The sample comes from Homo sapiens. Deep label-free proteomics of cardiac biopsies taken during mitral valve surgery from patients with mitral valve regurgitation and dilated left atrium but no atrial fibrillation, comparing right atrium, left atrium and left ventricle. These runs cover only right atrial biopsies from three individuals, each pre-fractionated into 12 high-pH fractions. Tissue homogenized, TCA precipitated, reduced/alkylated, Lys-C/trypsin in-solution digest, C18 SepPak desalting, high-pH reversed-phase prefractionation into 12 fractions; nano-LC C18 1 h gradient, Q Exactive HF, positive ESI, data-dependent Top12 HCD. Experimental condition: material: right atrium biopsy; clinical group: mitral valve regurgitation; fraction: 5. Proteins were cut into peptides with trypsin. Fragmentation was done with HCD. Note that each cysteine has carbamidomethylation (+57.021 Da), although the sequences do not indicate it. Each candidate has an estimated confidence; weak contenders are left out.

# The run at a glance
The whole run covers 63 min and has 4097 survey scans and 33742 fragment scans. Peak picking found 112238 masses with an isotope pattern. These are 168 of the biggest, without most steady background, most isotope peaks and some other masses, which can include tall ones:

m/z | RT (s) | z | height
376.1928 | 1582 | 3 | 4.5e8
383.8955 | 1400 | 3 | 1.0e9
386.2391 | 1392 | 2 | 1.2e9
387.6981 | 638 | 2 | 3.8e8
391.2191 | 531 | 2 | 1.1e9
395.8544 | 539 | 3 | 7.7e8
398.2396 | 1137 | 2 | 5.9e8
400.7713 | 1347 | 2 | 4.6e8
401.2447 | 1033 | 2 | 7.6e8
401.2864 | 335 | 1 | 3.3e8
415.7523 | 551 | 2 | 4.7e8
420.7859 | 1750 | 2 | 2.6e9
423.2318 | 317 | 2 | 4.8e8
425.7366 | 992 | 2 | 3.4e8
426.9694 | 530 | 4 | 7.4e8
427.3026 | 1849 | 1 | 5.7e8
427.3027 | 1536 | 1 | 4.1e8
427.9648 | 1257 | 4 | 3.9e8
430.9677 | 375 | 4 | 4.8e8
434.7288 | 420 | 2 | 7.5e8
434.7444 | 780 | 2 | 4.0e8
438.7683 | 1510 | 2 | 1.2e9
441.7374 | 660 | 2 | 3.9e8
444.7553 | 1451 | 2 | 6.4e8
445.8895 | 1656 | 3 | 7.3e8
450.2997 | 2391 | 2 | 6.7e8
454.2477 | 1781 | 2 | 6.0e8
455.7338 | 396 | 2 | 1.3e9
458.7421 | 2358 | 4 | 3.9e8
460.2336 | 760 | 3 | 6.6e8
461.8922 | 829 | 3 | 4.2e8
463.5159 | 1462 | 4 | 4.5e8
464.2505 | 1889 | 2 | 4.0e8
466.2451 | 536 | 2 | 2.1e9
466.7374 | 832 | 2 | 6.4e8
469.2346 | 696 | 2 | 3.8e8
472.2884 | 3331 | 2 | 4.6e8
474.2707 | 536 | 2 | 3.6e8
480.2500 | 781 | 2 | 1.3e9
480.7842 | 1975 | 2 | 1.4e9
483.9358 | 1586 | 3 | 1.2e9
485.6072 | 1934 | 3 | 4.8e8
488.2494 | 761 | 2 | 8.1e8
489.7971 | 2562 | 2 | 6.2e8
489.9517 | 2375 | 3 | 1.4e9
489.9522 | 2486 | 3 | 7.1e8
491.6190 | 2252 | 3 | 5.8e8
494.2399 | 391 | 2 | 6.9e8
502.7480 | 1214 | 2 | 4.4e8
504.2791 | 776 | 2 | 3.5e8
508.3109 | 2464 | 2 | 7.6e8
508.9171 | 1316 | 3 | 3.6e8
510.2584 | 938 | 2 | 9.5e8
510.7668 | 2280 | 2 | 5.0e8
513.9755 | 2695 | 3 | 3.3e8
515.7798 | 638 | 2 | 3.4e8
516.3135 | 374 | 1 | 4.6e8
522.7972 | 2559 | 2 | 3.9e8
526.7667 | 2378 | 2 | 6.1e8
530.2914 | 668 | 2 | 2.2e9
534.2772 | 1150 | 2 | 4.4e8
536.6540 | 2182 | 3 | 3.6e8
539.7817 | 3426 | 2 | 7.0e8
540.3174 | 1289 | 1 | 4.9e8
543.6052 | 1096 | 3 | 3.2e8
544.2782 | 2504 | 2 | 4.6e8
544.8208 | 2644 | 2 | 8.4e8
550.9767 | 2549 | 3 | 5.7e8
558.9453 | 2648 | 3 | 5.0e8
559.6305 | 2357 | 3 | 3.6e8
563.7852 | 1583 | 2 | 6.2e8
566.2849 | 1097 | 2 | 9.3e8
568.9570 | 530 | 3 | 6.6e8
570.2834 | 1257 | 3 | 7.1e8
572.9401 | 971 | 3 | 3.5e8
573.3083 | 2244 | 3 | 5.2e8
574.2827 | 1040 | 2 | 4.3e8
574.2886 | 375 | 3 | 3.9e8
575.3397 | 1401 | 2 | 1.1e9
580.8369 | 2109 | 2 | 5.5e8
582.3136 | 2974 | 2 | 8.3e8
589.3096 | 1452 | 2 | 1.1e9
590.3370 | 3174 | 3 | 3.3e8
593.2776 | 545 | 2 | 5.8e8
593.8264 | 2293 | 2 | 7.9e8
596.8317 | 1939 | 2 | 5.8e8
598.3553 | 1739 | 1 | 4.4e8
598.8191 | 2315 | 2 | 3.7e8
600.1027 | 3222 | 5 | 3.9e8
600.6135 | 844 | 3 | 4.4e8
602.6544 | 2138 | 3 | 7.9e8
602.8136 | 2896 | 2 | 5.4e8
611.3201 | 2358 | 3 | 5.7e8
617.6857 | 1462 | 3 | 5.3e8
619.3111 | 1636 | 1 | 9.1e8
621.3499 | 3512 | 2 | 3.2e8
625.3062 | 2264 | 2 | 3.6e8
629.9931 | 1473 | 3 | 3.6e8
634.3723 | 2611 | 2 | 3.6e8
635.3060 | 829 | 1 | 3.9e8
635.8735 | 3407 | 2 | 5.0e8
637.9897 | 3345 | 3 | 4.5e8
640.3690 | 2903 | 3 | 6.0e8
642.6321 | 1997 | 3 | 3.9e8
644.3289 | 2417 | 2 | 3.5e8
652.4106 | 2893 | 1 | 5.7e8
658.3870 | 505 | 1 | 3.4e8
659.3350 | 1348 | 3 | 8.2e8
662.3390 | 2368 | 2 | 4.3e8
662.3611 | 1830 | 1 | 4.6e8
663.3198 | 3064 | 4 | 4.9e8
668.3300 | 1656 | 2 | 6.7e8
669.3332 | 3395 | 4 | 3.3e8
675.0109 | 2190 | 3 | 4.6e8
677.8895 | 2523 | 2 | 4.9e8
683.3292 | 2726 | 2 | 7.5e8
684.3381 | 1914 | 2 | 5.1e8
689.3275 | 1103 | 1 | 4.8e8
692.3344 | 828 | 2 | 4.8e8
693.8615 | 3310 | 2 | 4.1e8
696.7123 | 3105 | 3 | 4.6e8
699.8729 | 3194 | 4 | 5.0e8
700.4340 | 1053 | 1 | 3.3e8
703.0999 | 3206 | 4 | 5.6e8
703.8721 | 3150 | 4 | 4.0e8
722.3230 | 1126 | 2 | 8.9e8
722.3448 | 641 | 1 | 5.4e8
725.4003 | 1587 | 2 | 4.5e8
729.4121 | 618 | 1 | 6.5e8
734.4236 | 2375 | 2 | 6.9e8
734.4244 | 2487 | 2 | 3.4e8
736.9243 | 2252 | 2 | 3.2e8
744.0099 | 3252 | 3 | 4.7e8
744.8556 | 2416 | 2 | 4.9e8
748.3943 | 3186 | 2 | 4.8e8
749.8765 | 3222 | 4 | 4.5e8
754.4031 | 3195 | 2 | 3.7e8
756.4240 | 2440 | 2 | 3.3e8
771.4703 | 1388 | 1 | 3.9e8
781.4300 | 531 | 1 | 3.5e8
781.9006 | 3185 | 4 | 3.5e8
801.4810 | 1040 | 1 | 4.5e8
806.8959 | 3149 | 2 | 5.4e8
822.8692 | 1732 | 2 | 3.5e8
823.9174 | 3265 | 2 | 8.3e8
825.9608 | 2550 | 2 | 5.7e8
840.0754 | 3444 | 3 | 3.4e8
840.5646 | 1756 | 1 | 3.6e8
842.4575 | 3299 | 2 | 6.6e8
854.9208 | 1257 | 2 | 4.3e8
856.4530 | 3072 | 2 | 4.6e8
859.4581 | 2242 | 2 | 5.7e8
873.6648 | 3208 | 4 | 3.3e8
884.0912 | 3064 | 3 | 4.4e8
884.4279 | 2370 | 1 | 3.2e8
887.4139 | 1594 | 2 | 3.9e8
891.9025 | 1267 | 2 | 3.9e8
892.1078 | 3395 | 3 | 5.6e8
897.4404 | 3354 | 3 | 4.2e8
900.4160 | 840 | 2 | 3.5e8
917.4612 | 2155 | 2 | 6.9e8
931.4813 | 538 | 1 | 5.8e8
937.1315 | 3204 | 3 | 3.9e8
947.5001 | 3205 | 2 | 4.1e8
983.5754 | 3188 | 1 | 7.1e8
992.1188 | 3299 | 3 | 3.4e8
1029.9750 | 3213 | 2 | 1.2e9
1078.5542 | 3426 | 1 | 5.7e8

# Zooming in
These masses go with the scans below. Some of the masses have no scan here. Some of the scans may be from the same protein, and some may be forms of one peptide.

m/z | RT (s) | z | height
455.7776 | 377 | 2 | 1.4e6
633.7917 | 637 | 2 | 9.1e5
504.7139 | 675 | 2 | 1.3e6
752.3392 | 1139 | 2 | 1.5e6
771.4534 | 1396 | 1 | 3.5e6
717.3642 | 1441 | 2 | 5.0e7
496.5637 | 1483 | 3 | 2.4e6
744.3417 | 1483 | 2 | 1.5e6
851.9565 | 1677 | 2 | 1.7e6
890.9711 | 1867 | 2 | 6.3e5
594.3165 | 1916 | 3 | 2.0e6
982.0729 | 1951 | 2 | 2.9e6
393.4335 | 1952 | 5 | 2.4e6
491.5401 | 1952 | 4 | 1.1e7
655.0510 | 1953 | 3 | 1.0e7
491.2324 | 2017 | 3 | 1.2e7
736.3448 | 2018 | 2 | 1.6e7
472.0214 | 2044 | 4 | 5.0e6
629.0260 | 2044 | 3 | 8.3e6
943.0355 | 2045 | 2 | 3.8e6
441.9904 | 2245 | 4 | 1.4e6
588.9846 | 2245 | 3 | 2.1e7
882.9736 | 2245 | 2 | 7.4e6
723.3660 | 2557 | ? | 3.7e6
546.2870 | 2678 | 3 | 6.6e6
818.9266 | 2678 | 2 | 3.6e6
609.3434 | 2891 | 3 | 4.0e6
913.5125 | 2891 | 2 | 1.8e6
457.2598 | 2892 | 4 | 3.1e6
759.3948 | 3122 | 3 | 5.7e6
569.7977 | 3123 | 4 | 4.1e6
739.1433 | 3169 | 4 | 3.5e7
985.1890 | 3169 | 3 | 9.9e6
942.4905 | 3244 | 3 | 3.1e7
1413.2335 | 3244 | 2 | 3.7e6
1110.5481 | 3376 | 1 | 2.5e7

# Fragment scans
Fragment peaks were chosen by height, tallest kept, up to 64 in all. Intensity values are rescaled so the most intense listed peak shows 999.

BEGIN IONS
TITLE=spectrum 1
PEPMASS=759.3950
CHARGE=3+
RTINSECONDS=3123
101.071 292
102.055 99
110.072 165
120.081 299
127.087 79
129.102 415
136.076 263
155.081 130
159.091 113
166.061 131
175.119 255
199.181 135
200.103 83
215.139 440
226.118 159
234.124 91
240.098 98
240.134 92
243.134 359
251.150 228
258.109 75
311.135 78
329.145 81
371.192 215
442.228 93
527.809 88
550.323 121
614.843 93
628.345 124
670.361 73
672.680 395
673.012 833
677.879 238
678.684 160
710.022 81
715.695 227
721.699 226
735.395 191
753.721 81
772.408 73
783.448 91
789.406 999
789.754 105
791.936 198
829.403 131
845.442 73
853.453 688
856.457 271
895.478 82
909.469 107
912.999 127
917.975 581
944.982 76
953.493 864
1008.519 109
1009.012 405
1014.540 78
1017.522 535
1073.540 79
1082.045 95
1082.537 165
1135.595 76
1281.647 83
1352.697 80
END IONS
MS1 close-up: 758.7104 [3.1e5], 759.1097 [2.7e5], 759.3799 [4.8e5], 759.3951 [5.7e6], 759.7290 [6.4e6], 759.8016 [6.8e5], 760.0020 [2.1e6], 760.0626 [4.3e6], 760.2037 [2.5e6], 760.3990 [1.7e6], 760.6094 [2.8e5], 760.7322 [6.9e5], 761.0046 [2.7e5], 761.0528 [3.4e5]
Sequences that fit:
#1 LEQAEKGYEEWLLNEIRR	99%
From: Alpha-actinin-2 (ACTN2, P35609) (or a close relative)
What each peak is:
101.07 imm Q
102.06 imm E
136.08 imm Y
159.09 imm W
175.12 y1
200.10 internal QA
215.14 a2
240.10 internal EQ-18
243.13 b2
258.11 internal EQ
311.14 internal EQA-18
329.15 internal EQA
371.19 b3
442.23 b4
550.32 y8^2
614.84 y9^2
670.36 y5-17
678.68 y16^3
721.70 y17^3
753.72 precursor-17^3
783.45 y6-17
789.41 y12^2
853.45 y13^2
909.47 y14-17^2
917.98 y14^2
944.98 y15-17^2
953.49 y15^2
1008.52 y16-18^2
1009.01 y16-17^2
1017.52 y16^2
1073.54 y17-17^2
1082.05 y17^2

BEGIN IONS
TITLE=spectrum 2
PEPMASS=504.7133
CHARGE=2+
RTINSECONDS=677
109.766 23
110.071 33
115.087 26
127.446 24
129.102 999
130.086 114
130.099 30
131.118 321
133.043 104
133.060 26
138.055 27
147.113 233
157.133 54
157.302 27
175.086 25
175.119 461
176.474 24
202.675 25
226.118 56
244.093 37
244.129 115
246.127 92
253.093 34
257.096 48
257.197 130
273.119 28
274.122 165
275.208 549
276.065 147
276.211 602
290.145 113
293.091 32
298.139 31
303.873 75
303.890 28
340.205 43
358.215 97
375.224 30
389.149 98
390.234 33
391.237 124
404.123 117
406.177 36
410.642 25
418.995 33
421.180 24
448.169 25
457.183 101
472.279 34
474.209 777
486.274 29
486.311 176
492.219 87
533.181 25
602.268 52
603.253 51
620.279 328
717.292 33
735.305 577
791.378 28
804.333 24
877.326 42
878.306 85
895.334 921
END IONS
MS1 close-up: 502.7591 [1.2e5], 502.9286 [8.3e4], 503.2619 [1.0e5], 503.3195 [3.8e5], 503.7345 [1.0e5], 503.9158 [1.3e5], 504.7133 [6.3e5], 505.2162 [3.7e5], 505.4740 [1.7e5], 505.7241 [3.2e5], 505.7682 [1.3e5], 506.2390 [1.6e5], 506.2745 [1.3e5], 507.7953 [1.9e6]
Sequences that fit:
#1 ICDQW(ox)DR	90%
From: Alpha-actinin-2 (ACTN2, P35609)
What each peak is:
133.04 imm C(cam)
175.12 y1
244.09 internal DQ
246.13 a2
273.12 y2-17
274.12 b2
276.07 internal CD
290.15 y2
389.15 b3
404.12 internal CDQ
448.17 y6^2
474.21 y3-18
492.22 y3
602.27 y4-18
603.25 y4-17
620.28 y4
717.29 y5-18
735.31 y5
877.33 y6-18
878.31 y6-17
895.33 y6

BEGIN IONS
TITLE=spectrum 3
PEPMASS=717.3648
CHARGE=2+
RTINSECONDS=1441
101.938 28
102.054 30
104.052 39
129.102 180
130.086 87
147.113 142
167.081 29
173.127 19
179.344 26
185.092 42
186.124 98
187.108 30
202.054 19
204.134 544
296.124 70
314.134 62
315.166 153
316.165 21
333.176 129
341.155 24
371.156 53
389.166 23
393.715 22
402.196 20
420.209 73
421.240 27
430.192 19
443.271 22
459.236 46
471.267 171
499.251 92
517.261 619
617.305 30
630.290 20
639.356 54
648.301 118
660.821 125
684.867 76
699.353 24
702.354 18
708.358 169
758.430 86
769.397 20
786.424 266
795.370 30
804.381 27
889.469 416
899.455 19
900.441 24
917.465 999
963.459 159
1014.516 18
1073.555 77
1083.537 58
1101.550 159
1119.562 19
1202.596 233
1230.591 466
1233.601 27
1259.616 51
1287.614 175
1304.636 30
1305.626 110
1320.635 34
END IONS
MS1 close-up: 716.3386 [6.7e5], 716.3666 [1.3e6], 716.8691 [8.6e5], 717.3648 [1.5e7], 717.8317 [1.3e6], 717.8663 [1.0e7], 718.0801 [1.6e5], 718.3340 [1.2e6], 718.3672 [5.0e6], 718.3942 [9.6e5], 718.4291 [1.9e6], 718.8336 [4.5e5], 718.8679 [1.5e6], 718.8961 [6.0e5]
Sequences that fit:
#1 ISNRPAFMPSEGK	50%
#2 LSNRPAFMPSEGK	50%
From: Alpha-actinin-2 (ACTN2, P35609) (or a close relative)
What each peak is for the leading candidate:
102.05 imm E
104.05 imm M
129.10 y1-18
130.09 y1-17
147.11 y1
167.08 internal PS-18
173.13 a2
185.09 internal PS
186.12 y2-18
187.11 y2-17
204.13 y2
296.12 internal PSE-18
314.13 internal PSE
315.17 b3
316.17 internal PAF
333.18 y3
371.16 internal PSEG
393.72 b7^2
402.20 y4-18
420.21 y4
443.27 a4
459.24 b8^2
471.27 b4
499.25 y5-18
517.26 y5
617.31 y11^2
630.29 y6-18
639.36 b6
648.30 y6
660.82 y12^2
708.36 precursor-18^2
758.43 a7
769.40 b7-17
786.42 b7
795.37 y7
889.47 a8
899.46 b8-18
900.44 b8-17
917.47 b8
963.46 y9
1014.52 b9
1073.56 a10
1083.54 b10-18
1101.55 b10
1119.56 y10
1202.60 a11
1230.59 b11
1233.60 y11
1259.62 a12
1287.61 b12
1320.64 y12

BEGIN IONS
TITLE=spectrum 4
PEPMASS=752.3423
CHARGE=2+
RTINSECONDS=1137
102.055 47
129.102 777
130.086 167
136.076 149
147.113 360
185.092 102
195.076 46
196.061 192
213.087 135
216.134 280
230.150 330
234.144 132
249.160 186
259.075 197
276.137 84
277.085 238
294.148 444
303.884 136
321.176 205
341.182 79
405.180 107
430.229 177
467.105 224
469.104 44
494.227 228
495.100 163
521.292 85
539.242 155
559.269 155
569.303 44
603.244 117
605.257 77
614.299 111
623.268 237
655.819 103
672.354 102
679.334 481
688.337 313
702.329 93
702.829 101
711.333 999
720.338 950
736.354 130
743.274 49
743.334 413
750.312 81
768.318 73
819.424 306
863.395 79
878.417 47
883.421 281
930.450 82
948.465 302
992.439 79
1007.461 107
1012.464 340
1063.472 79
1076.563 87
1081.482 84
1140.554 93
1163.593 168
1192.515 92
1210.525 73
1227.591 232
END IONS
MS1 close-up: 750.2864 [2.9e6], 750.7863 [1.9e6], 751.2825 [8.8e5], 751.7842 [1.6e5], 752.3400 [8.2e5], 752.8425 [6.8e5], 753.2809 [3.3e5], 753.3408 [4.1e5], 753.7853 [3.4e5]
Sequences that fit:
#1 EM(ox)SKEFIEAEM(ox)K	99%
From: NAD(P) transhydrogenase, mitochondrial (NNT, Q13423)
What each peak is:
102.06 a1
129.10 y1-18
130.09 y1-17
147.11 y1
213.09 b2-64
230.15 y2-64
259.08 b2-18
276.14 y2-18
277.09 b2
294.15 y2
405.18 y3-18
430.23 y4-64
494.23 y4
559.27 y5-64
603.24 b5-18
605.26 y5-18
614.30 y10^2
623.27 y5
672.35 y6-64
720.34 precursor-64^2
736.35 y6
743.33 precursor-18^2
750.31 b6-18
768.32 b6
819.42 y7-64
863.40 b7-18
883.42 y7
948.47 y8-64
992.44 b8-18
1012.46 y8
1063.47 b9-18
1076.56 y9-64
1081.48 b9
1140.55 y9
1163.59 y10-64
1192.52 b10-18
1210.53 b10
1227.59 y10

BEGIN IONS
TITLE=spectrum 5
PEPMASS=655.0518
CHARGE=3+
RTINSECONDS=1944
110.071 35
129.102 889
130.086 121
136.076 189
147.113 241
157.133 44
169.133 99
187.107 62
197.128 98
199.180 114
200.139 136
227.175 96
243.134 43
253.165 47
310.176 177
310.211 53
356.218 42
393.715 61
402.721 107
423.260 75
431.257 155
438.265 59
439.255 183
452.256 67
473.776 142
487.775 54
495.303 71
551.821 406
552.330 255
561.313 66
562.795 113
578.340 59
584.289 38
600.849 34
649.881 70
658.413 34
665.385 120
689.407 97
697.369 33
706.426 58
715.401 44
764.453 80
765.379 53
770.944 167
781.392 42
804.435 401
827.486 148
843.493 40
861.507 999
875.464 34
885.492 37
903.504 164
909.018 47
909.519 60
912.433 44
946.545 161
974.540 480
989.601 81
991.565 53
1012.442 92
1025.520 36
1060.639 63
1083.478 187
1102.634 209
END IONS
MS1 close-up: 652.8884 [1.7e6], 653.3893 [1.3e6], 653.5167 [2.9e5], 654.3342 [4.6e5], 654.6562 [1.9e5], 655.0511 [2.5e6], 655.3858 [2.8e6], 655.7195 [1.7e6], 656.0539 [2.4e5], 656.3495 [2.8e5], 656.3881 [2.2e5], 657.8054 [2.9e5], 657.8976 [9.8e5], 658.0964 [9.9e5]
Sequences that fit:
#1 LRQYKDVAKPVIELYK	99%
From: Adenylate kinase 4, mitochondrial (AK4, P27144)
What each peak is:
129.10 y1-18
130.09 y1-17
136.08 imm Y
147.11 y1
169.13 internal PV-28
197.13 internal PV
200.14 internal AK
243.13 internal IE
253.17 b2-17
310.18 y2
310.21 internal PVI
356.22 internal IEL
393.72 b6-18^2
402.72 b6^2
423.26 y3
431.26 y7^2
439.26 internal PVIE
452.26 b7^2
487.78 b8^2
495.30 y8^2
551.82 b9^2
561.31 b4
649.88 b11^2
665.39 y5
689.41 b5
706.43 b12^2
715.40 internal PVIELY
764.45 y6
770.94 b13^2
804.44 b6
827.49 b14^2
843.49 y7-18
861.51 y7
885.49 b7-18
903.50 b7
909.02 b15^2
909.52 b15^2+i
946.55 a8
974.54 b8
989.60 y8
1060.64 y9
1102.63 b9

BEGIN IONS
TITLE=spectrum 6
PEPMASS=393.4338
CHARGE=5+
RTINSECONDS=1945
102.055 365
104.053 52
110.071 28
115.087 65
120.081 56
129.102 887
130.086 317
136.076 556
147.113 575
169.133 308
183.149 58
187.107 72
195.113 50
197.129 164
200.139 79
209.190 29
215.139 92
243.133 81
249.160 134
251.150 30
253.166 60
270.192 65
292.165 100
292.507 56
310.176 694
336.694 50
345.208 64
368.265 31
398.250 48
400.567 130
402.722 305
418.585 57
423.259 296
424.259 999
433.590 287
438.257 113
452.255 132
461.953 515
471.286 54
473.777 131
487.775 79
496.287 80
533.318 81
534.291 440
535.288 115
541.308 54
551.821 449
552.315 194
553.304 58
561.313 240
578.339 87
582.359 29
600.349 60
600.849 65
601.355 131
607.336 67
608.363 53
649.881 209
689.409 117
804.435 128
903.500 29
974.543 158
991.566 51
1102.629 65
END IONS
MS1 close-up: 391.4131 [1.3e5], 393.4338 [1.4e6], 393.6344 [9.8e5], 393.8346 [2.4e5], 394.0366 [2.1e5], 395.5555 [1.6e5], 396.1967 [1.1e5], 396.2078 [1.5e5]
The same neutral mass as scan 5, in a different charge state and at about the same time. The peaks in common include that scan's b8, b8^2, b9, b9^2, b11^2, y1, y2 and y3.
Sequences that fit:
#1 LRQYKDVAKPVIELYK	99%
From: Adenylate kinase 4, mitochondrial (AK4, P27144)
What each peak is:
102.06 imm E
129.10 y1-18
130.09 y1-17
136.08 imm Y
147.11 y1
169.13 internal PV-28
197.13 internal PV
200.14 internal AK
215.14 internal IE-28
243.13 internal IE
253.17 b2-17
270.19 b2
292.17 y2-18
310.18 y2
336.69 b5-17^2
345.21 b5^2
398.25 b3
400.57 b10^3
402.72 b6^2
423.26 y3
433.59 b11^3
452.26 b7^2
471.29 b12^3
487.78 b8^2
533.32 a4
534.29 y4-18
551.82 b9^2
561.31 b4
600.35 b10^2
600.85 b10^2+i
649.88 b11^2
689.41 b5
804.44 b6
903.50 b7
974.54 b8
1102.63 b9

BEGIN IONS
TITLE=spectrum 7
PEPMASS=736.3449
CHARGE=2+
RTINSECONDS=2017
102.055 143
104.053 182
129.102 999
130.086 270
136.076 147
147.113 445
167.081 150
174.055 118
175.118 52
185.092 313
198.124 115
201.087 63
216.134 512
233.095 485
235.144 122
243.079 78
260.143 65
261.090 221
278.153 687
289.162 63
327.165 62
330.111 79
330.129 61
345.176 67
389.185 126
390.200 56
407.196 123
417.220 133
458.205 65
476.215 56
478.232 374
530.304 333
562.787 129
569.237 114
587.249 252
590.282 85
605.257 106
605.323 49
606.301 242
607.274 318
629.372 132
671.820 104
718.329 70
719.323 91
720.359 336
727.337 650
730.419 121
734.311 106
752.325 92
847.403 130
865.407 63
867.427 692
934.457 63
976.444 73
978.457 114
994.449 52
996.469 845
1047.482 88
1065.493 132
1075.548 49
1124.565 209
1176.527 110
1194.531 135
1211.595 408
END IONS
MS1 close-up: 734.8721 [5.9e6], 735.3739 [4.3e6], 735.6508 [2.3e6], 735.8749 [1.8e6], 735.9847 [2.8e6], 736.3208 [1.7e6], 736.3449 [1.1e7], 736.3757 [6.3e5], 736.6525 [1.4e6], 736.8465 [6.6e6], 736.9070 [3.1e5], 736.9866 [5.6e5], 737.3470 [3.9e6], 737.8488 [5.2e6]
Sequences that fit:
#1 EMSKEFIEAEMK	99%
From: NAD(P) transhydrogenase, mitochondrial (NNT, Q13423)
What each peak is:
102.06 a1
104.05 imm M
129.10 y1-18
130.09 y1-17
147.11 y1
198.12 internal SK-18
201.09 internal EA
216.13 internal SK
233.10 a2
243.08 b2-18
260.14 y2-18
261.09 b2
278.15 y2
327.17 internal SKE-18
330.11 b3-18
330.13 internal EAE
345.18 internal SKE
389.19 y3-18
390.20 internal EFI
407.20 y3
458.21 b4-18
476.22 b4
478.23 y4
562.79 y9^2
587.25 b5-18
605.26 b5
606.30 y10^2
607.27 y5
671.82 y11^2
720.36 y6
727.34 precursor-18^2
734.31 b6-18
752.33 b6
847.40 b7-18
865.41 b7
867.43 y7
976.44 b8-18
978.46 y8-18
994.45 b8
996.47 y8
1047.48 b9-18
1065.49 b9
1124.57 y9
1176.53 b10-18
1194.53 b10
1211.60 y10

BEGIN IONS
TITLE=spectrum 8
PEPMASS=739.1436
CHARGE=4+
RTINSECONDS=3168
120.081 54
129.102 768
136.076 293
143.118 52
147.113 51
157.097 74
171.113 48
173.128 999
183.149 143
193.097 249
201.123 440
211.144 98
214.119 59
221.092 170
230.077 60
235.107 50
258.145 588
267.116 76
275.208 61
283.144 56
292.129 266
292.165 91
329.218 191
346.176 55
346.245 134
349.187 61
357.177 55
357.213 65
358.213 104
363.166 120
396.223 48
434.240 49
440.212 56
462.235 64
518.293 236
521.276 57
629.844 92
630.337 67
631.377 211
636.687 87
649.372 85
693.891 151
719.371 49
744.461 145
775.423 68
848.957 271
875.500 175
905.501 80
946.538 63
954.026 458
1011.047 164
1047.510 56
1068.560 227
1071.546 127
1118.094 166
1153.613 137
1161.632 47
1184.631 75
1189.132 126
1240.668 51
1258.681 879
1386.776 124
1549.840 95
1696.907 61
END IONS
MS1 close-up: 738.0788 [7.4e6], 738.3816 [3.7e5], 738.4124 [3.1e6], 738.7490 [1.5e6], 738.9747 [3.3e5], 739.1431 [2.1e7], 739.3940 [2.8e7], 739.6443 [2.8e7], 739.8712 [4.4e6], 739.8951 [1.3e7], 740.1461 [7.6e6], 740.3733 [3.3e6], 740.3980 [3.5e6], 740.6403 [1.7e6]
Sequences that fit:
#1 SLGVGYAAVDNPIFYKPNTAMLLGDAKK	99%
From: NAD(P) transhydrogenase, mitochondrial (NNT, Q13423)
What each peak is:
120.08 imm F
129.10 y1-18
136.08 imm Y
143.12 internal LG-28
147.11 y1
157.10 internal GV
171.11 internal LG
173.13 a2
183.15 internal PI-28
193.10 internal GY-28
201.12 b2
211.14 internal PI
214.12 internal GVG
221.09 internal GY
230.08 internal DN
235.11 internal YA
258.15 b3
275.21 y2
292.13 internal GYA
292.17 internal YK
329.22 y3-17
346.25 y3
357.18 internal AAVD
357.21 b4
358.21 internal PIF
363.17 internal GYAA
396.22 b5-18
440.21 internal DNPI
518.29 y5
521.28 internal PIFY
629.84 y12^2
631.38 y6
649.37 internal PIFYK
693.89 y13^2
719.37 b8
744.46 y7
775.42 y14^2
848.96 y15^2
875.50 y8
905.50 y16^2
946.54 y9
954.03 y17^2
1011.05 y18^2
1047.51 b11
1068.56 y19^2
1118.09 y20^2
1153.61 y21^2
1161.63 y11
1189.13 y22^2
1240.67 y12-18
1258.68 y12
1386.78 y13
1549.84 y14
1696.91 y15

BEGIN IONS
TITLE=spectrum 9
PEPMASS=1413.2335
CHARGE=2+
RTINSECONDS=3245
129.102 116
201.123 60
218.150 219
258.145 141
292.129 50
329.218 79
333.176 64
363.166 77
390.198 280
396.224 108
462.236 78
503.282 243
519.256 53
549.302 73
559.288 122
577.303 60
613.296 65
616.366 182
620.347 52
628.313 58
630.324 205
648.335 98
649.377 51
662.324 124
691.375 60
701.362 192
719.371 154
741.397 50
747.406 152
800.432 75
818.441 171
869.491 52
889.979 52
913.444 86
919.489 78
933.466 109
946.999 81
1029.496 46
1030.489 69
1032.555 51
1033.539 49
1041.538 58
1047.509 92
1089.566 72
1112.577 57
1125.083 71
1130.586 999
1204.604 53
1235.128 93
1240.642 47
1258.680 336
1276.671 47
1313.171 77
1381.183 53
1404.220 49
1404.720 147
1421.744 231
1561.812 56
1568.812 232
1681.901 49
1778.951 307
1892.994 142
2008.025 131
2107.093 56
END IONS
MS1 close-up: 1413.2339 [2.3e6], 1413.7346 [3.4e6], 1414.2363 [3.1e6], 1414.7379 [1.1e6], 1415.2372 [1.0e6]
Relative to scan 8, the neutral mass is about 128.09 Da lighter. Shared peaks include scan 8's b2, b3, b8 and b11. Moved by the same mass: scan 8's y3 to 218.15 (y2 here), y5 to 390.20 (y4 here), y6 to 503.28 (y5 here), y7 to 616.37 (y6 here), y8 to 747.41 (y7 here).
Sequences that fit:
#1 SLGVGYAAVDNPIFYKPNTAMLLGDAK	99%
From: NAD(P) transhydrogenase, mitochondrial (NNT, Q13423)
What each peak is:
129.10 y1-18
201.12 b2
218.15 y2
258.15 b3
292.13 internal GYA
333.18 y3
363.17 internal GYAA
390.20 y4
396.22 b5-18
503.28 y5
549.30 a6
559.29 b6-18
577.30 b6
616.37 y6
628.31 internal PNTAML
630.32 b7-18
648.34 b7
691.38 a8
701.36 b8-18
719.37 b8
747.41 y7
800.43 b9-18
818.44 b9
889.98 y16^2
919.49 y9
933.47 b10
947.00 y17^2
1029.50 b11-18
1030.49 b11-17
1033.54 y10
1047.51 b11
1089.57 y20^2
1112.58 y11-18
1125.08 y21^2
1130.59 y11
1235.13 y23^2
1258.68 y12
1313.17 y25^2
1404.22 precursor-18^2
1404.72 b14
1421.74 y13
1568.81 y14
1681.90 y15
1778.95 y16
1892.99 y17
2008.03 b19
2107.09 y19

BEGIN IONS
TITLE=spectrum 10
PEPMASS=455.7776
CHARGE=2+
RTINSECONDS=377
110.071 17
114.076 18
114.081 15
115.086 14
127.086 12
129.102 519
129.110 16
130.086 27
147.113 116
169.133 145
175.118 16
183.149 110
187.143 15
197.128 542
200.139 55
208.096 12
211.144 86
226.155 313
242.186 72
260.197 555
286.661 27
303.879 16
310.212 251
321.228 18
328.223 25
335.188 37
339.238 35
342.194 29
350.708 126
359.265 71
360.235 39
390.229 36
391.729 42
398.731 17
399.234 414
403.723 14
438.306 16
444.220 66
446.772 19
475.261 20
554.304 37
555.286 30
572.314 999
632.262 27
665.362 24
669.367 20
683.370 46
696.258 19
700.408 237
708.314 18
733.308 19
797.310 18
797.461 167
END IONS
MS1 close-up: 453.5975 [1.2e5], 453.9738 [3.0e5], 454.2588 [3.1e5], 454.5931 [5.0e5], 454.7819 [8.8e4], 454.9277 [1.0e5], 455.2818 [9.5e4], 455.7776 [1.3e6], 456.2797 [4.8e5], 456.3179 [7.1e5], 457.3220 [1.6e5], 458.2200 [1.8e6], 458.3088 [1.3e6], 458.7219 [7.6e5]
Sequences that fit:
#1 LPKPDRGK	99%
From: Alpha-actinin-2 (ACTN2, P35609)
What each peak is:
129.10 y1-18
130.09 y1-17
147.11 y1
183.15 a2
211.14 b2
226.16 internal PK
286.66 y5^2
321.23 b3-18
339.24 b3
342.19 y6-17^2
350.71 y6^2
360.24 y3
390.23 y7-18^2
399.23 y7^2
446.77 precursor-18^2
475.26 y4
554.30 y5-18
555.29 y5-17
572.31 y5
700.41 y6
797.46 y7

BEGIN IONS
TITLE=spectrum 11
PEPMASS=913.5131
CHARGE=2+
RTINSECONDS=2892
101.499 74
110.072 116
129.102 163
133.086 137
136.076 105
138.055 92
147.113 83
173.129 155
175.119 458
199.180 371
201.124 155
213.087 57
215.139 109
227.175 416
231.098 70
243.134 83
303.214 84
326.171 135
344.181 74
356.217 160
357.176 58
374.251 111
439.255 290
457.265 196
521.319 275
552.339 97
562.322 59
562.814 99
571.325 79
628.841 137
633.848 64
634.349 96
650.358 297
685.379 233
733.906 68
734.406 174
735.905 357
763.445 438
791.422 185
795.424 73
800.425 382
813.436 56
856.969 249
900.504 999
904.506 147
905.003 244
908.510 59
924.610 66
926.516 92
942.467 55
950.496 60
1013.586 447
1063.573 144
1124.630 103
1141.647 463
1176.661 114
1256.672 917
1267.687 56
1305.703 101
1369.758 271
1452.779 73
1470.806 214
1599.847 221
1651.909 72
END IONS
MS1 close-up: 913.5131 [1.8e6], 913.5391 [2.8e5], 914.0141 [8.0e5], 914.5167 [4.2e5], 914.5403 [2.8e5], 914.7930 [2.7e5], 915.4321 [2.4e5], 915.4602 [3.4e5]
Sequences that fit:
#1 LLETIDQLHLEFAKR	99%
From: Alpha-actinin-2 (ACTN2, P35609)
What each peak is:
110.07 imm H
175.12 y1
199.18 a2
213.09 internal ET-18
215.14 internal TI
227.18 b2
231.10 internal ET
243.13 internal LE
303.21 y2
326.17 internal LET-18
344.18 internal LET
356.22 b3
357.18 internal IDQ
374.25 y3
439.26 b4-18
457.27 b4
521.32 y4
552.34 b5-18
562.32 y9-18^2
562.81 y9-17^2
571.33 y9^2
628.84 y10^2
650.36 y5
685.38 b6
735.91 y12^2
763.45 y6
791.42 y13-18^2
795.42 b7-18
800.43 y13^2
813.44 b7
856.97 y14^2
900.50 y7
904.51 precursor-18^2
905.00 precursor-17^2
908.51 b8-18
926.52 b8
1013.59 y8
1063.57 b9
1124.63 y9-17
1141.65 y9
1176.66 b10
1256.67 y10
1305.70 b11
1369.76 y11
1452.78 b12
1470.81 y12
1599.85 y13
1651.91 b14

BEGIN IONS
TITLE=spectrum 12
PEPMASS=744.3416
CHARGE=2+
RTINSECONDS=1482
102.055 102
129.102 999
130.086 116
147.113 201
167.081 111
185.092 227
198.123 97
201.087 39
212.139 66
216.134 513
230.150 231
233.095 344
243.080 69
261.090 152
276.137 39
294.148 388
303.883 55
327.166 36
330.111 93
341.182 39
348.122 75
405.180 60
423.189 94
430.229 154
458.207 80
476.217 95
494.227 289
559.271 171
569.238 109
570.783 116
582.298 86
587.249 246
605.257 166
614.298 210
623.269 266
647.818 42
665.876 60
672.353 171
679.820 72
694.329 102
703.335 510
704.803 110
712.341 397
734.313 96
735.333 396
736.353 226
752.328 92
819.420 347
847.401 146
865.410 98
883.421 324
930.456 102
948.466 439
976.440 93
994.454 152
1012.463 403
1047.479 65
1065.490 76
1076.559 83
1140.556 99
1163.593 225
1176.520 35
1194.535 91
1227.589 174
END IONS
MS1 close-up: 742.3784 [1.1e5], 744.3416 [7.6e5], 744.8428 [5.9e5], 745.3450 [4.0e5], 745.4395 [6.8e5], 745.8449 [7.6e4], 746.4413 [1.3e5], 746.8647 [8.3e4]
Compared with scan 4, this peptide measures about 16.00 Da lighter. The peaks in common include that scan's y4, y5, y6, y7, y8, y9, y10 and y10^2. Shifted by that mass: scan 4's b2 to 261.09, b6 to 752.33, b9 to 1065.49, b10 to 1194.54.
Sequences that fit:
#1 EMSKEFIEAEM(ox)K	99%
From: NAD(P) transhydrogenase, mitochondrial (NNT, Q13423)
What each peak is:
102.06 a1
129.10 y1-18
130.09 y1-17
147.11 y1
198.12 internal SK-18
201.09 internal EA
216.13 internal SK
230.15 y2-64
233.10 a2
243.08 b2-18
261.09 b2
276.14 y2-18
294.15 y2
330.11 b3-18
348.12 b3
405.18 y3-18
423.19 y3
430.23 y4-64
458.21 b4-18
476.22 b4
494.23 y4
559.27 y5-64
570.78 y9^2
582.30 y10-64^2
587.25 b5-18
605.26 b5
614.30 y10^2
623.27 y5
647.82 y11-64^2
672.35 y6-64
679.82 y11^2
712.34 precursor-64^2
734.31 b6-18
735.33 precursor-18^2
736.35 y6
752.33 b6
819.42 y7-64
847.40 b7-18
865.41 b7
883.42 y7
948.47 y8-64
976.44 b8-18
994.45 b8
1012.46 y8
1047.48 b9-18
1065.49 b9
1076.56 y9-64
1140.56 y9
1163.59 y10-64
1176.52 b10-18
1194.54 b10
1227.59 y10

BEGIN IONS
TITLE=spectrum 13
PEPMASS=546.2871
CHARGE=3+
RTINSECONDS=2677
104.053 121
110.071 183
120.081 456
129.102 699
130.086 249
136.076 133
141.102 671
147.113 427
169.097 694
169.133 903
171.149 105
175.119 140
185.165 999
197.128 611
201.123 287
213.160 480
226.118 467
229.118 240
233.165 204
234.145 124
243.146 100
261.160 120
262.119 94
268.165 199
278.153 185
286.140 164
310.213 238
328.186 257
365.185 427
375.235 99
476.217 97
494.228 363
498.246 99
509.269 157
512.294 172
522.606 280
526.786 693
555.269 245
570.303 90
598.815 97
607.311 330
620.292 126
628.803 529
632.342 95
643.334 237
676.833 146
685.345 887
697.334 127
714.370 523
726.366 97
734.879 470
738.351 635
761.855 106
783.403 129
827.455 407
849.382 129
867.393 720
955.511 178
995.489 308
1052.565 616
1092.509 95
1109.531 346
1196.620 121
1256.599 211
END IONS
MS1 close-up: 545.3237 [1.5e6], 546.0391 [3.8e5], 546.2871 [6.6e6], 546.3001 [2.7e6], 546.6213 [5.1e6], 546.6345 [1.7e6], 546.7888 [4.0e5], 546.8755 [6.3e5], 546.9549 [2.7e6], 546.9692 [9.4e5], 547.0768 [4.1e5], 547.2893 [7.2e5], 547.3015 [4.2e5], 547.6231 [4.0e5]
Sequences that fit:
#1 APVLFNKEMIESMK	99%
From: NAD(P) transhydrogenase, mitochondrial (NNT, Q13423)
What each peak is:
104.05 imm M
120.08 imm F
129.10 y1-18
130.09 y1-17
141.10 a2
147.11 y1
169.10 b2
169.13 internal PV-28
185.17 internal VL-28
197.13 internal PV
213.16 internal VL
233.17 internal LF-28
243.15 internal NK
261.16 internal LF
262.12 internal FN
268.17 b3
278.15 y2
310.21 internal PVL
365.19 y3
476.22 y4-18
494.23 y4
498.25 y8^2
522.61 y13^3
555.27 y9^2
607.31 y5
620.29 y10-17^2
628.80 y10^2
676.83 y11-17^2
685.35 y11^2
726.37 y12-17^2
734.88 y12^2
738.35 y6
783.40 y13^2
849.38 y7-18
867.39 y7
995.49 y8
1092.51 y9-17
1109.53 y9
1256.60 y10

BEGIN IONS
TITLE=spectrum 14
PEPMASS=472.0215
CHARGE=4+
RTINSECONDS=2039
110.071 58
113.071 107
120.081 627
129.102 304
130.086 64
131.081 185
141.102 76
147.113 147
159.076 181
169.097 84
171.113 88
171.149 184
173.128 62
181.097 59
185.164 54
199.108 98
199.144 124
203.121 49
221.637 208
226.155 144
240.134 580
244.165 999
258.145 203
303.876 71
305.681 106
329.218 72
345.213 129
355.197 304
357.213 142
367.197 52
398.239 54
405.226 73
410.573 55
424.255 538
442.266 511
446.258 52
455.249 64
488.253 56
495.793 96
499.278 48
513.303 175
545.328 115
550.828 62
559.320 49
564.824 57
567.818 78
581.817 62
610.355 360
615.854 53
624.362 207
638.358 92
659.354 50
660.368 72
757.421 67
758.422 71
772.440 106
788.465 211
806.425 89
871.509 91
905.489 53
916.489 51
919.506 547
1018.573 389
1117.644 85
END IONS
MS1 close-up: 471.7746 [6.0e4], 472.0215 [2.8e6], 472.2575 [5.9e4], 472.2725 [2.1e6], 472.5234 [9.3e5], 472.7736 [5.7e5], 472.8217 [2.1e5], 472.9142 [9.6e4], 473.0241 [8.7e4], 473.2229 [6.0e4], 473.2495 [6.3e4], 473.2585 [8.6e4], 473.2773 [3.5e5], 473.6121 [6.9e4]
Sequences that fit:
#1 GTVVMKDGKVIFPAPTPK	99%
From: NAD(P) transhydrogenase, mitochondrial (NNT, Q13423)
What each peak is:
120.08 imm F
129.10 y1-18
130.09 y1-17
131.08 a2
141.10 internal PA-28
147.11 y1
159.08 b2
169.10 internal PA
171.11 internal PT-28
171.15 internal VV-28
181.10 internal PT-18
199.11 internal PT
199.14 internal VV
221.64 y4^2
226.16 y2-18
240.13 b3-18
244.17 y2
258.15 b3
305.68 y6^2
329.22 a4
345.21 y3
357.21 b4
367.20 internal PAPT
424.26 y4-18
442.27 y4
488.25 b5
499.28 b10-18^2
513.30 y5
564.82 b11^2
610.36 y6
638.36 b12^2
757.42 y7
916.49 b9

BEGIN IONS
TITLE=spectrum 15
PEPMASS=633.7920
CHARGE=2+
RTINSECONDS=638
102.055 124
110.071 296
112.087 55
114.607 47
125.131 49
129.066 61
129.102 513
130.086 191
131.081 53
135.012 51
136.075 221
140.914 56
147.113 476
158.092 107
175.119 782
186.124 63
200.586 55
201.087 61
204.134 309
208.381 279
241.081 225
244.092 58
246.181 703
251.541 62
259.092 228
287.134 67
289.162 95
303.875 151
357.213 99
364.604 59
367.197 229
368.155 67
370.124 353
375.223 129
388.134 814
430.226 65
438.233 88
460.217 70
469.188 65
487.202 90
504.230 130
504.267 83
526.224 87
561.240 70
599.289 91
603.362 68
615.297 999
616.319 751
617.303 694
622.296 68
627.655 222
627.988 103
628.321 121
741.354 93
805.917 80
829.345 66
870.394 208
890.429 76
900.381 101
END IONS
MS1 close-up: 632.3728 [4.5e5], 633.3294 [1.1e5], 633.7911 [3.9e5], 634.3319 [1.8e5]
Sequences that fit:
#1 ASTHETW(ox)AYGK	75%
#2 none of these	25%
From: Alpha-actinin-2 (ACTN2, P35609), if the peptide is right
What each peak is:
102.06 imm E
110.07 imm H
129.10 y1-18
130.09 y1-17
131.08 a2
136.08 imm Y
147.11 y1
186.12 y2-18
204.13 y2
367.20 y3
368.16 internal THE
438.23 y4
504.23 y8^2
526.22 b5
741.35 y6
829.35 b7
870.39 y7
900.38 b8

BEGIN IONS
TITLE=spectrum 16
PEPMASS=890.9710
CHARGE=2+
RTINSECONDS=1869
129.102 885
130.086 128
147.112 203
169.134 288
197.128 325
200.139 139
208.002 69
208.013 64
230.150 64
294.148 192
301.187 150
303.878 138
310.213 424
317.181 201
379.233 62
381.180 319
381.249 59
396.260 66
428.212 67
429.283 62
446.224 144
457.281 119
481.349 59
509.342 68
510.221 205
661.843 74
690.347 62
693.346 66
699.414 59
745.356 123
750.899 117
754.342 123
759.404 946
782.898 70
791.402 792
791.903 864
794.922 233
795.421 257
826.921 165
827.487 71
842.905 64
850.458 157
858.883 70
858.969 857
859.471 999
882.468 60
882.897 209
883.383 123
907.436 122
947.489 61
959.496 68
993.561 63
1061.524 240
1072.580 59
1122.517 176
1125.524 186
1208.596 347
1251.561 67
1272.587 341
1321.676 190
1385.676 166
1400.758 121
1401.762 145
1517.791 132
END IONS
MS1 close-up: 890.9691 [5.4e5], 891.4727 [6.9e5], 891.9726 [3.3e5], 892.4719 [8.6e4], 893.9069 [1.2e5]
Sequences that fit:
#1 KAPVLFNKEMIESM(ox)K	99%
From: NAD(P) transhydrogenase, mitochondrial (NNT, Q13423)
What each peak is:
129.10 y1-18
130.09 y1-17
147.11 y1
200.14 b2
230.15 y2-64
294.15 y2
310.21 internal PVL
317.18 y3-64
379.23 b4-17
381.18 y3
381.25 internal APVL
396.26 b4
446.22 y4-64
457.28 internal PVLF
481.35 a5
509.34 b5
510.22 y4
690.35 y6-64
693.35 y11^2
699.41 internal PVLFNK
754.34 y6
759.40 y13-64^2
791.40 y13^2
791.90 y13^2+i
794.92 y14-64^2
795.42 y14-64^2+i
826.92 y14^2
858.97 precursor-64^2
859.47 precursor-64^2+i
883.38 y7
947.49 y8-64
1061.52 y9-64
1125.52 y9
1208.60 y10-64
1272.59 y10
1321.68 y11-64
1385.68 y11
1400.76 b12
1401.76 b12+i
1517.79 y13-64

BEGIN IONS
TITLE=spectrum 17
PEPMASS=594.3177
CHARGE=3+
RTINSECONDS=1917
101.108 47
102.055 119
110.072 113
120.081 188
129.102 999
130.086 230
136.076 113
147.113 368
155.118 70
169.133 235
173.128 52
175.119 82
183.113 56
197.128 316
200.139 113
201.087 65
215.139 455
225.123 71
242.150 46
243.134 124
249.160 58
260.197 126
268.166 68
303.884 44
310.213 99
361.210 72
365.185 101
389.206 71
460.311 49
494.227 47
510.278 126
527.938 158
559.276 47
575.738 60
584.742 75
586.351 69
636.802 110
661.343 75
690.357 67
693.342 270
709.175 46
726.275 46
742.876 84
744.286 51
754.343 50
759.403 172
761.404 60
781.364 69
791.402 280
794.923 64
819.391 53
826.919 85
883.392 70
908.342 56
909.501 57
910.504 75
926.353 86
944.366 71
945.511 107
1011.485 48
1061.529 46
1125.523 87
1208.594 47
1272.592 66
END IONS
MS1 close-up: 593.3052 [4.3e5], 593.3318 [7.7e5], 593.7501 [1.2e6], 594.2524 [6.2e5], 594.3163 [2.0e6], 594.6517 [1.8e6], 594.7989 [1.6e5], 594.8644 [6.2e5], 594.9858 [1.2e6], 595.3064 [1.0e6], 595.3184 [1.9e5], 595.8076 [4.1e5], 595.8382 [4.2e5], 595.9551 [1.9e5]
Same neutral mass as scan 16, in a different charge state. A modification may sit on another residue here, which would move the fragments between the two sites. Recurring here: scan 16's y1, y6, y7, y9, y10, y11^2, y13^2 and y14^2.
Sequences that fit:
#1 KAPVLFNKEM(ox)IESMK	99%
From: NAD(P) transhydrogenase, mitochondrial (NNT, Q13423)
What each peak is:
101.11 a1
102.06 imm E
120.08 imm F
129.10 y1-18
130.09 y1-17
147.11 y1
183.11 b2-17
200.14 b2
268.17 internal APV
310.21 internal PVL
365.19 y3
494.23 y4
527.94 y13^3
636.80 y10^2
661.34 y11-64^2
693.34 y11^2
742.88 y12^2
754.34 y6
759.40 y13-64^2
791.40 y13^2
794.92 y14-64^2
819.39 y7-64
826.92 y14^2
883.39 y7
1011.49 y8
1061.53 y9-64
1125.52 y9
1208.59 y10-64
1272.59 y10

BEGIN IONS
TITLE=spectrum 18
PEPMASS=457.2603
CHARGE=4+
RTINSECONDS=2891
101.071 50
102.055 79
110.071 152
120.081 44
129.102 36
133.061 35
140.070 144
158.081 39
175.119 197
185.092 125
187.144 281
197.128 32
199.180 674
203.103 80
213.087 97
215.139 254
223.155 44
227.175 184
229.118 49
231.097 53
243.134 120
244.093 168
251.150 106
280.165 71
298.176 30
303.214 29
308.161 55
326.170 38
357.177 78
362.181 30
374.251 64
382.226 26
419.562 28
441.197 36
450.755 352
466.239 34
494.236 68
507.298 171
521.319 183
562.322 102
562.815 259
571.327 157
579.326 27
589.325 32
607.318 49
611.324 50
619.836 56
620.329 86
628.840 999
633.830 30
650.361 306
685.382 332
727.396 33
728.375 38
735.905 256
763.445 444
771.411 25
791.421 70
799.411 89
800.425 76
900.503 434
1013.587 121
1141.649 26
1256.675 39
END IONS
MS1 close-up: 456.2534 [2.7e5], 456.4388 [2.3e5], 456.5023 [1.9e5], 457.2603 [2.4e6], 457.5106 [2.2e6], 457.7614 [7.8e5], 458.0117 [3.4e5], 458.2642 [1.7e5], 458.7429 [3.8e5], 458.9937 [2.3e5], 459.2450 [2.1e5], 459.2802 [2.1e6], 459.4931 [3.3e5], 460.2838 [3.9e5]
Same neutral mass as scan 11, in a different charge state and at about the same time. Shared peaks include scan 11's y7, y8, y9, y9^2, y10, y10^2, y12^2 and y13^2.
Sequences that fit:
#1 LLETIDQLHLEFAKR	99%
From: Alpha-actinin-2 (ACTN2, P35609)
What each peak is:
101.07 imm Q
102.06 imm E
110.07 imm H
120.08 imm F
175.12 y1
187.14 internal TI-28
197.13 internal TI-18
199.18 a2
203.10 internal ET-28
213.09 internal ET-18
215.14 internal TI
223.16 internal LH-28
227.18 b2
229.12 internal ID
231.10 internal ET
243.13 internal LE
244.09 internal DQ
251.15 internal LH
303.21 y2
357.18 internal IDQ
374.25 y3
382.23 y6^2
419.56 y10^3
450.76 y7^2
494.24 internal DQLH
507.30 y8^2
521.32 y4
562.32 y9-18^2
562.82 y9-17^2
571.33 y9^2
619.84 y10-18^2
620.33 y10-17^2
628.84 y10^2
650.36 y5
685.38 b6
727.40 y12-17^2
735.91 y12^2
763.45 y6
791.42 y13-18^2
800.43 y13^2
900.50 y7
1013.59 y8
1141.65 y9
1256.68 y10

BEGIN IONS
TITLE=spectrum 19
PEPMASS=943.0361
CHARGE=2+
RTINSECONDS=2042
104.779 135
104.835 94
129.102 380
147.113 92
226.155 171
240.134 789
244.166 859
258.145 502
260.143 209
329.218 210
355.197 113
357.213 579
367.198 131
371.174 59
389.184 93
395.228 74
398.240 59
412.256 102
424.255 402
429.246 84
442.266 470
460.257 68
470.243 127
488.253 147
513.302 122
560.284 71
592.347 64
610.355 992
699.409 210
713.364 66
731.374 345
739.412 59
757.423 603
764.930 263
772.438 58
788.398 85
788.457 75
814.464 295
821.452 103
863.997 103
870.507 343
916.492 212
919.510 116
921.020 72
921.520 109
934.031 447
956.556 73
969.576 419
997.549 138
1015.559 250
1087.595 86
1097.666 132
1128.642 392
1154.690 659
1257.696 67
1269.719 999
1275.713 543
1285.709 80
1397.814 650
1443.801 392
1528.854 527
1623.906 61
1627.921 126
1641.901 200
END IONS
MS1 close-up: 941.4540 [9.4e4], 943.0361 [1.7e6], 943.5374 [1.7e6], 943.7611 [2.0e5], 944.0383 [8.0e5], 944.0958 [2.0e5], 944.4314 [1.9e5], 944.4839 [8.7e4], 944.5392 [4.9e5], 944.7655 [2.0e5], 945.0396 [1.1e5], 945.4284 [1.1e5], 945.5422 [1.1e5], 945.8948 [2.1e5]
The same neutral mass as scan 14, in a different charge state and at about the same time. The peaks in common include that scan's b5, b9, y1, y2, y4, y5, y6 and y7.
Sequences that fit:
#1 GTVVMKDGKVIFPAPTPK	99%
From: NAD(P) transhydrogenase, mitochondrial (NNT, Q13423)
What each peak is:
129.10 y1-18
147.11 y1
226.16 y2-18
240.13 b3-18
244.17 y2
258.15 b3
260.14 internal MK
329.22 a4
357.21 b4
367.20 internal PAPT
424.26 y4-18
429.25 internal KDGK
442.27 y4
460.26 a5
470.24 b5-18
488.25 b5
513.30 y5
592.35 y6-18
610.36 y6
699.41 y13^2
713.36 b7-18
731.37 b7
739.41 y7-18
757.42 y7
764.93 y14^2
788.40 b8
814.46 y15^2
821.45 b16^2
864.00 y16^2
870.51 y8
916.49 b9
934.03 precursor-18^2
969.58 y9
997.55 b10-18
1015.56 b10
1097.67 y10
1128.64 b11
1154.69 y11
1257.70 b12-18
1269.72 y12
1275.71 b12
1397.81 y13
1443.80 b14
1528.85 y14
1627.92 y15
1641.90 b16

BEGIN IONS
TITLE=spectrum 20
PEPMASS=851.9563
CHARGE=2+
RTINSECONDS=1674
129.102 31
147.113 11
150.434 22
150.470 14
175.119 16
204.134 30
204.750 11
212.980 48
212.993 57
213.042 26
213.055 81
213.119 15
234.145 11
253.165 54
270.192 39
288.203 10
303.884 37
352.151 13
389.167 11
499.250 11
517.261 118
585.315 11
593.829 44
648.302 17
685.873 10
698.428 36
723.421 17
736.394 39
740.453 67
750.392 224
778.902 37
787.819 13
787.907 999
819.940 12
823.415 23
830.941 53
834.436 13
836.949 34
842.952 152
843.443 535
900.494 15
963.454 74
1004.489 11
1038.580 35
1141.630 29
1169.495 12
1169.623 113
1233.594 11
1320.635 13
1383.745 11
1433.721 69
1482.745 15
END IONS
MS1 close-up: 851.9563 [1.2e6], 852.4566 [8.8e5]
Sequences that fit:
#1 LRISNRPAFMPSEGK	50%
#2 LRLSNRPAFMPSEGK	50%
From: Alpha-actinin-2 (ACTN2, P35609) (or a close relative)
What each peak is for the leading candidate:
129.10 y1-18
147.11 y1
204.13 y2
253.17 b2-17
270.19 b2
499.25 y5-18
517.26 y5
585.32 b10-17^2
593.83 b10^2
648.30 y6
685.87 b12^2
723.42 b6-17
740.45 b6
750.39 b13^2
778.90 b14^2
842.95 precursor-18^2
843.44 precursor-17^2
963.45 y9
1038.58 b9-17
1169.62 b10-17
1233.59 y11
1320.64 y12
1433.72 y13
1482.75 b13-17

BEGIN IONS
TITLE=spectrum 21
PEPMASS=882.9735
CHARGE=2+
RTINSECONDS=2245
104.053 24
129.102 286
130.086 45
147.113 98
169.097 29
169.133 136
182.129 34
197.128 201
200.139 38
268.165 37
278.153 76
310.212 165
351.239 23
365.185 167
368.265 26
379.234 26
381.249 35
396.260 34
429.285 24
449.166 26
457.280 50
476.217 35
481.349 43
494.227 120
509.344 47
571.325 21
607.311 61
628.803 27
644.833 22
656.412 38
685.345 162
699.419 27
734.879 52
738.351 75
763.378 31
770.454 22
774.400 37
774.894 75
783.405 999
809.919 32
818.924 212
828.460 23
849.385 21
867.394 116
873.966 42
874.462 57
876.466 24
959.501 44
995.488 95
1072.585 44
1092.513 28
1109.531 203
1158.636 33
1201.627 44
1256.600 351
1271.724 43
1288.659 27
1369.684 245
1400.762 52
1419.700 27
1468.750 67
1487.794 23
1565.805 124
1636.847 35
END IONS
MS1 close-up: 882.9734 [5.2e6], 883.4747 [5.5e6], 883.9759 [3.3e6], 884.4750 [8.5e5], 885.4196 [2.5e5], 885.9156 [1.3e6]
Relative to scan 16, the neutral mass is about 16.00 Da lighter. The peaks in common include scan 16's b2, b4, b5, b12 and y1. Shifted by that mass: scan 16's y2 to 278.15, y3 to 365.19, y4 to 494.23, y6 to 738.35, y7 to 867.39.
Sequences that fit:
#1 KAPVLFNKEMIESMK	99%
From: NAD(P) transhydrogenase, mitochondrial (NNT, Q13423)
What each peak is:
104.05 imm M
129.10 y1-18
130.09 y1-17
147.11 y1
169.10 internal AP
169.13 internal PV-28
182.13 b2-18
197.13 internal PV
200.14 b2
268.17 internal APV
278.15 y2
310.21 internal PVL
365.19 y3
368.27 a4
379.23 b4-17
381.25 internal APVL
396.26 b4
457.28 internal PVLF
476.22 y4-18
481.35 a5
494.23 y4
509.34 b5
571.33 internal PVLFN
607.31 y5
628.80 y10^2
656.41 b6
685.35 y11^2
699.42 internal PVLFNK
734.88 y12^2
738.35 y6
770.45 b7
774.40 y13-18^2
774.89 y13-17^2
783.41 y13^2
809.92 b14^2
818.92 y14^2
849.39 y7-18
867.39 y7
873.97 precursor-18^2
874.46 precursor-17^2
995.49 y8
1092.51 y9-17
1109.53 y9
1158.64 b10
1256.60 y10
1271.72 b11
1369.68 y11
1400.76 b12
1468.75 y12
1487.79 b13
1565.81 y13
1636.85 y14

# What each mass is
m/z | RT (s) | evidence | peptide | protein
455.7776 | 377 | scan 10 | LPKPDRGK | ACTN2
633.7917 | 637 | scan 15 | ASTHETW(ox)AYGK (uncertain) | ACTN2, if the peptide is right
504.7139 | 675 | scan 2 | ICDQW(ox)DR | ACTN2
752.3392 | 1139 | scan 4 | EM(ox)SKEFIEAEM(ox)K | NNT
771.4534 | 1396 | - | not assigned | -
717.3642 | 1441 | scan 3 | ISNRPAFMPSEGK (I or L uncertain) | ACTN2 (or a close relative)
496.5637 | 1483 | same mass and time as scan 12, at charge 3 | EMSKEFIEAEM(ox)K | NNT
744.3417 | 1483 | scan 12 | EMSKEFIEAEM(ox)K | NNT
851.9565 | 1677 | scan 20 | LRISNRPAFMPSEGK (I or L uncertain) | ACTN2 (or a close relative)
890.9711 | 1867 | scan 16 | KAPVLFNKEMIESM(ox)K | NNT
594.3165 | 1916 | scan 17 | KAPVLFNKEM(ox)IESMK | NNT
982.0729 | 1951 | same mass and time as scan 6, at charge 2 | LRQYKDVAKPVIELYK | AK4
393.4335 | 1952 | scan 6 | LRQYKDVAKPVIELYK | AK4
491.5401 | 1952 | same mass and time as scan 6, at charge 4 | LRQYKDVAKPVIELYK | AK4
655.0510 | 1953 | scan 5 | LRQYKDVAKPVIELYK | AK4
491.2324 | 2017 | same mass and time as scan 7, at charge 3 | EMSKEFIEAEMK | NNT
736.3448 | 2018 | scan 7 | EMSKEFIEAEMK | NNT
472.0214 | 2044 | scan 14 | GTVVMKDGKVIFPAPTPK | NNT
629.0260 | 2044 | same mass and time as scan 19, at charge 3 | GTVVMKDGKVIFPAPTPK | NNT
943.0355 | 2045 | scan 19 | GTVVMKDGKVIFPAPTPK | NNT
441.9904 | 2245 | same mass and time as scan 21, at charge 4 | KAPVLFNKEMIESMK | NNT
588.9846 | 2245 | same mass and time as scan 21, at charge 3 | KAPVLFNKEMIESMK | NNT
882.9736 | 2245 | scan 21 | KAPVLFNKEMIESMK | NNT
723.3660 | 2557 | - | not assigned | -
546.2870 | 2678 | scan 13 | APVLFNKEMIESMK | NNT
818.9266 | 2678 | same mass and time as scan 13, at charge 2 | APVLFNKEMIESMK | NNT
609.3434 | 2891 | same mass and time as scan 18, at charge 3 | LLETIDQLHLEFAKR | ACTN2
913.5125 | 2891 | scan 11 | LLETIDQLHLEFAKR | ACTN2
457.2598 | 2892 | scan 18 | LLETIDQLHLEFAKR | ACTN2
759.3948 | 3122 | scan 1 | LEQAEKGYEEWLLNEIRR | ACTN2 (or a close relative)
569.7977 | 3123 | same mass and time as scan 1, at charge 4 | LEQAEKGYEEWLLNEIRR | ACTN2 (or a close relative)
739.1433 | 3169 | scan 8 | SLGVGYAAVDNPIFYKPNTAMLLGDAKK | NNT
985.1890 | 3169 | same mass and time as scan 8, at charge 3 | SLGVGYAAVDNPIFYKPNTAMLLGDAKK | NNT
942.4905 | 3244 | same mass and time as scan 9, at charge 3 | SLGVGYAAVDNPIFYKPNTAMLLGDAK | NNT
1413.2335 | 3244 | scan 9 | SLGVGYAAVDNPIFYKPNTAMLLGDAK | NNT
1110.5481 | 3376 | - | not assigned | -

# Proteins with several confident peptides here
- Scans 1, 2, 3, 10, 11, 18 and 20: 6 peptides of Alpha-actinin-2 (ACTN2, P35609). These scans cover residues 84-91, 352-366, 378-395, 486-492 and 510-524 of its 894 residues. 3 of the peptides could also come from a close relative. Scan 15 may belong here too.
- Scans 4, 7, 8, 9, 12, 13, 14, 16, 17, 19 and 21: 6 peptides of NAD(P) transhydrogenase, mitochondrial (NNT, Q13423). These scans cover residues 291-302, 324-338, 425-442 and 1044-1071 of its 1086 residues.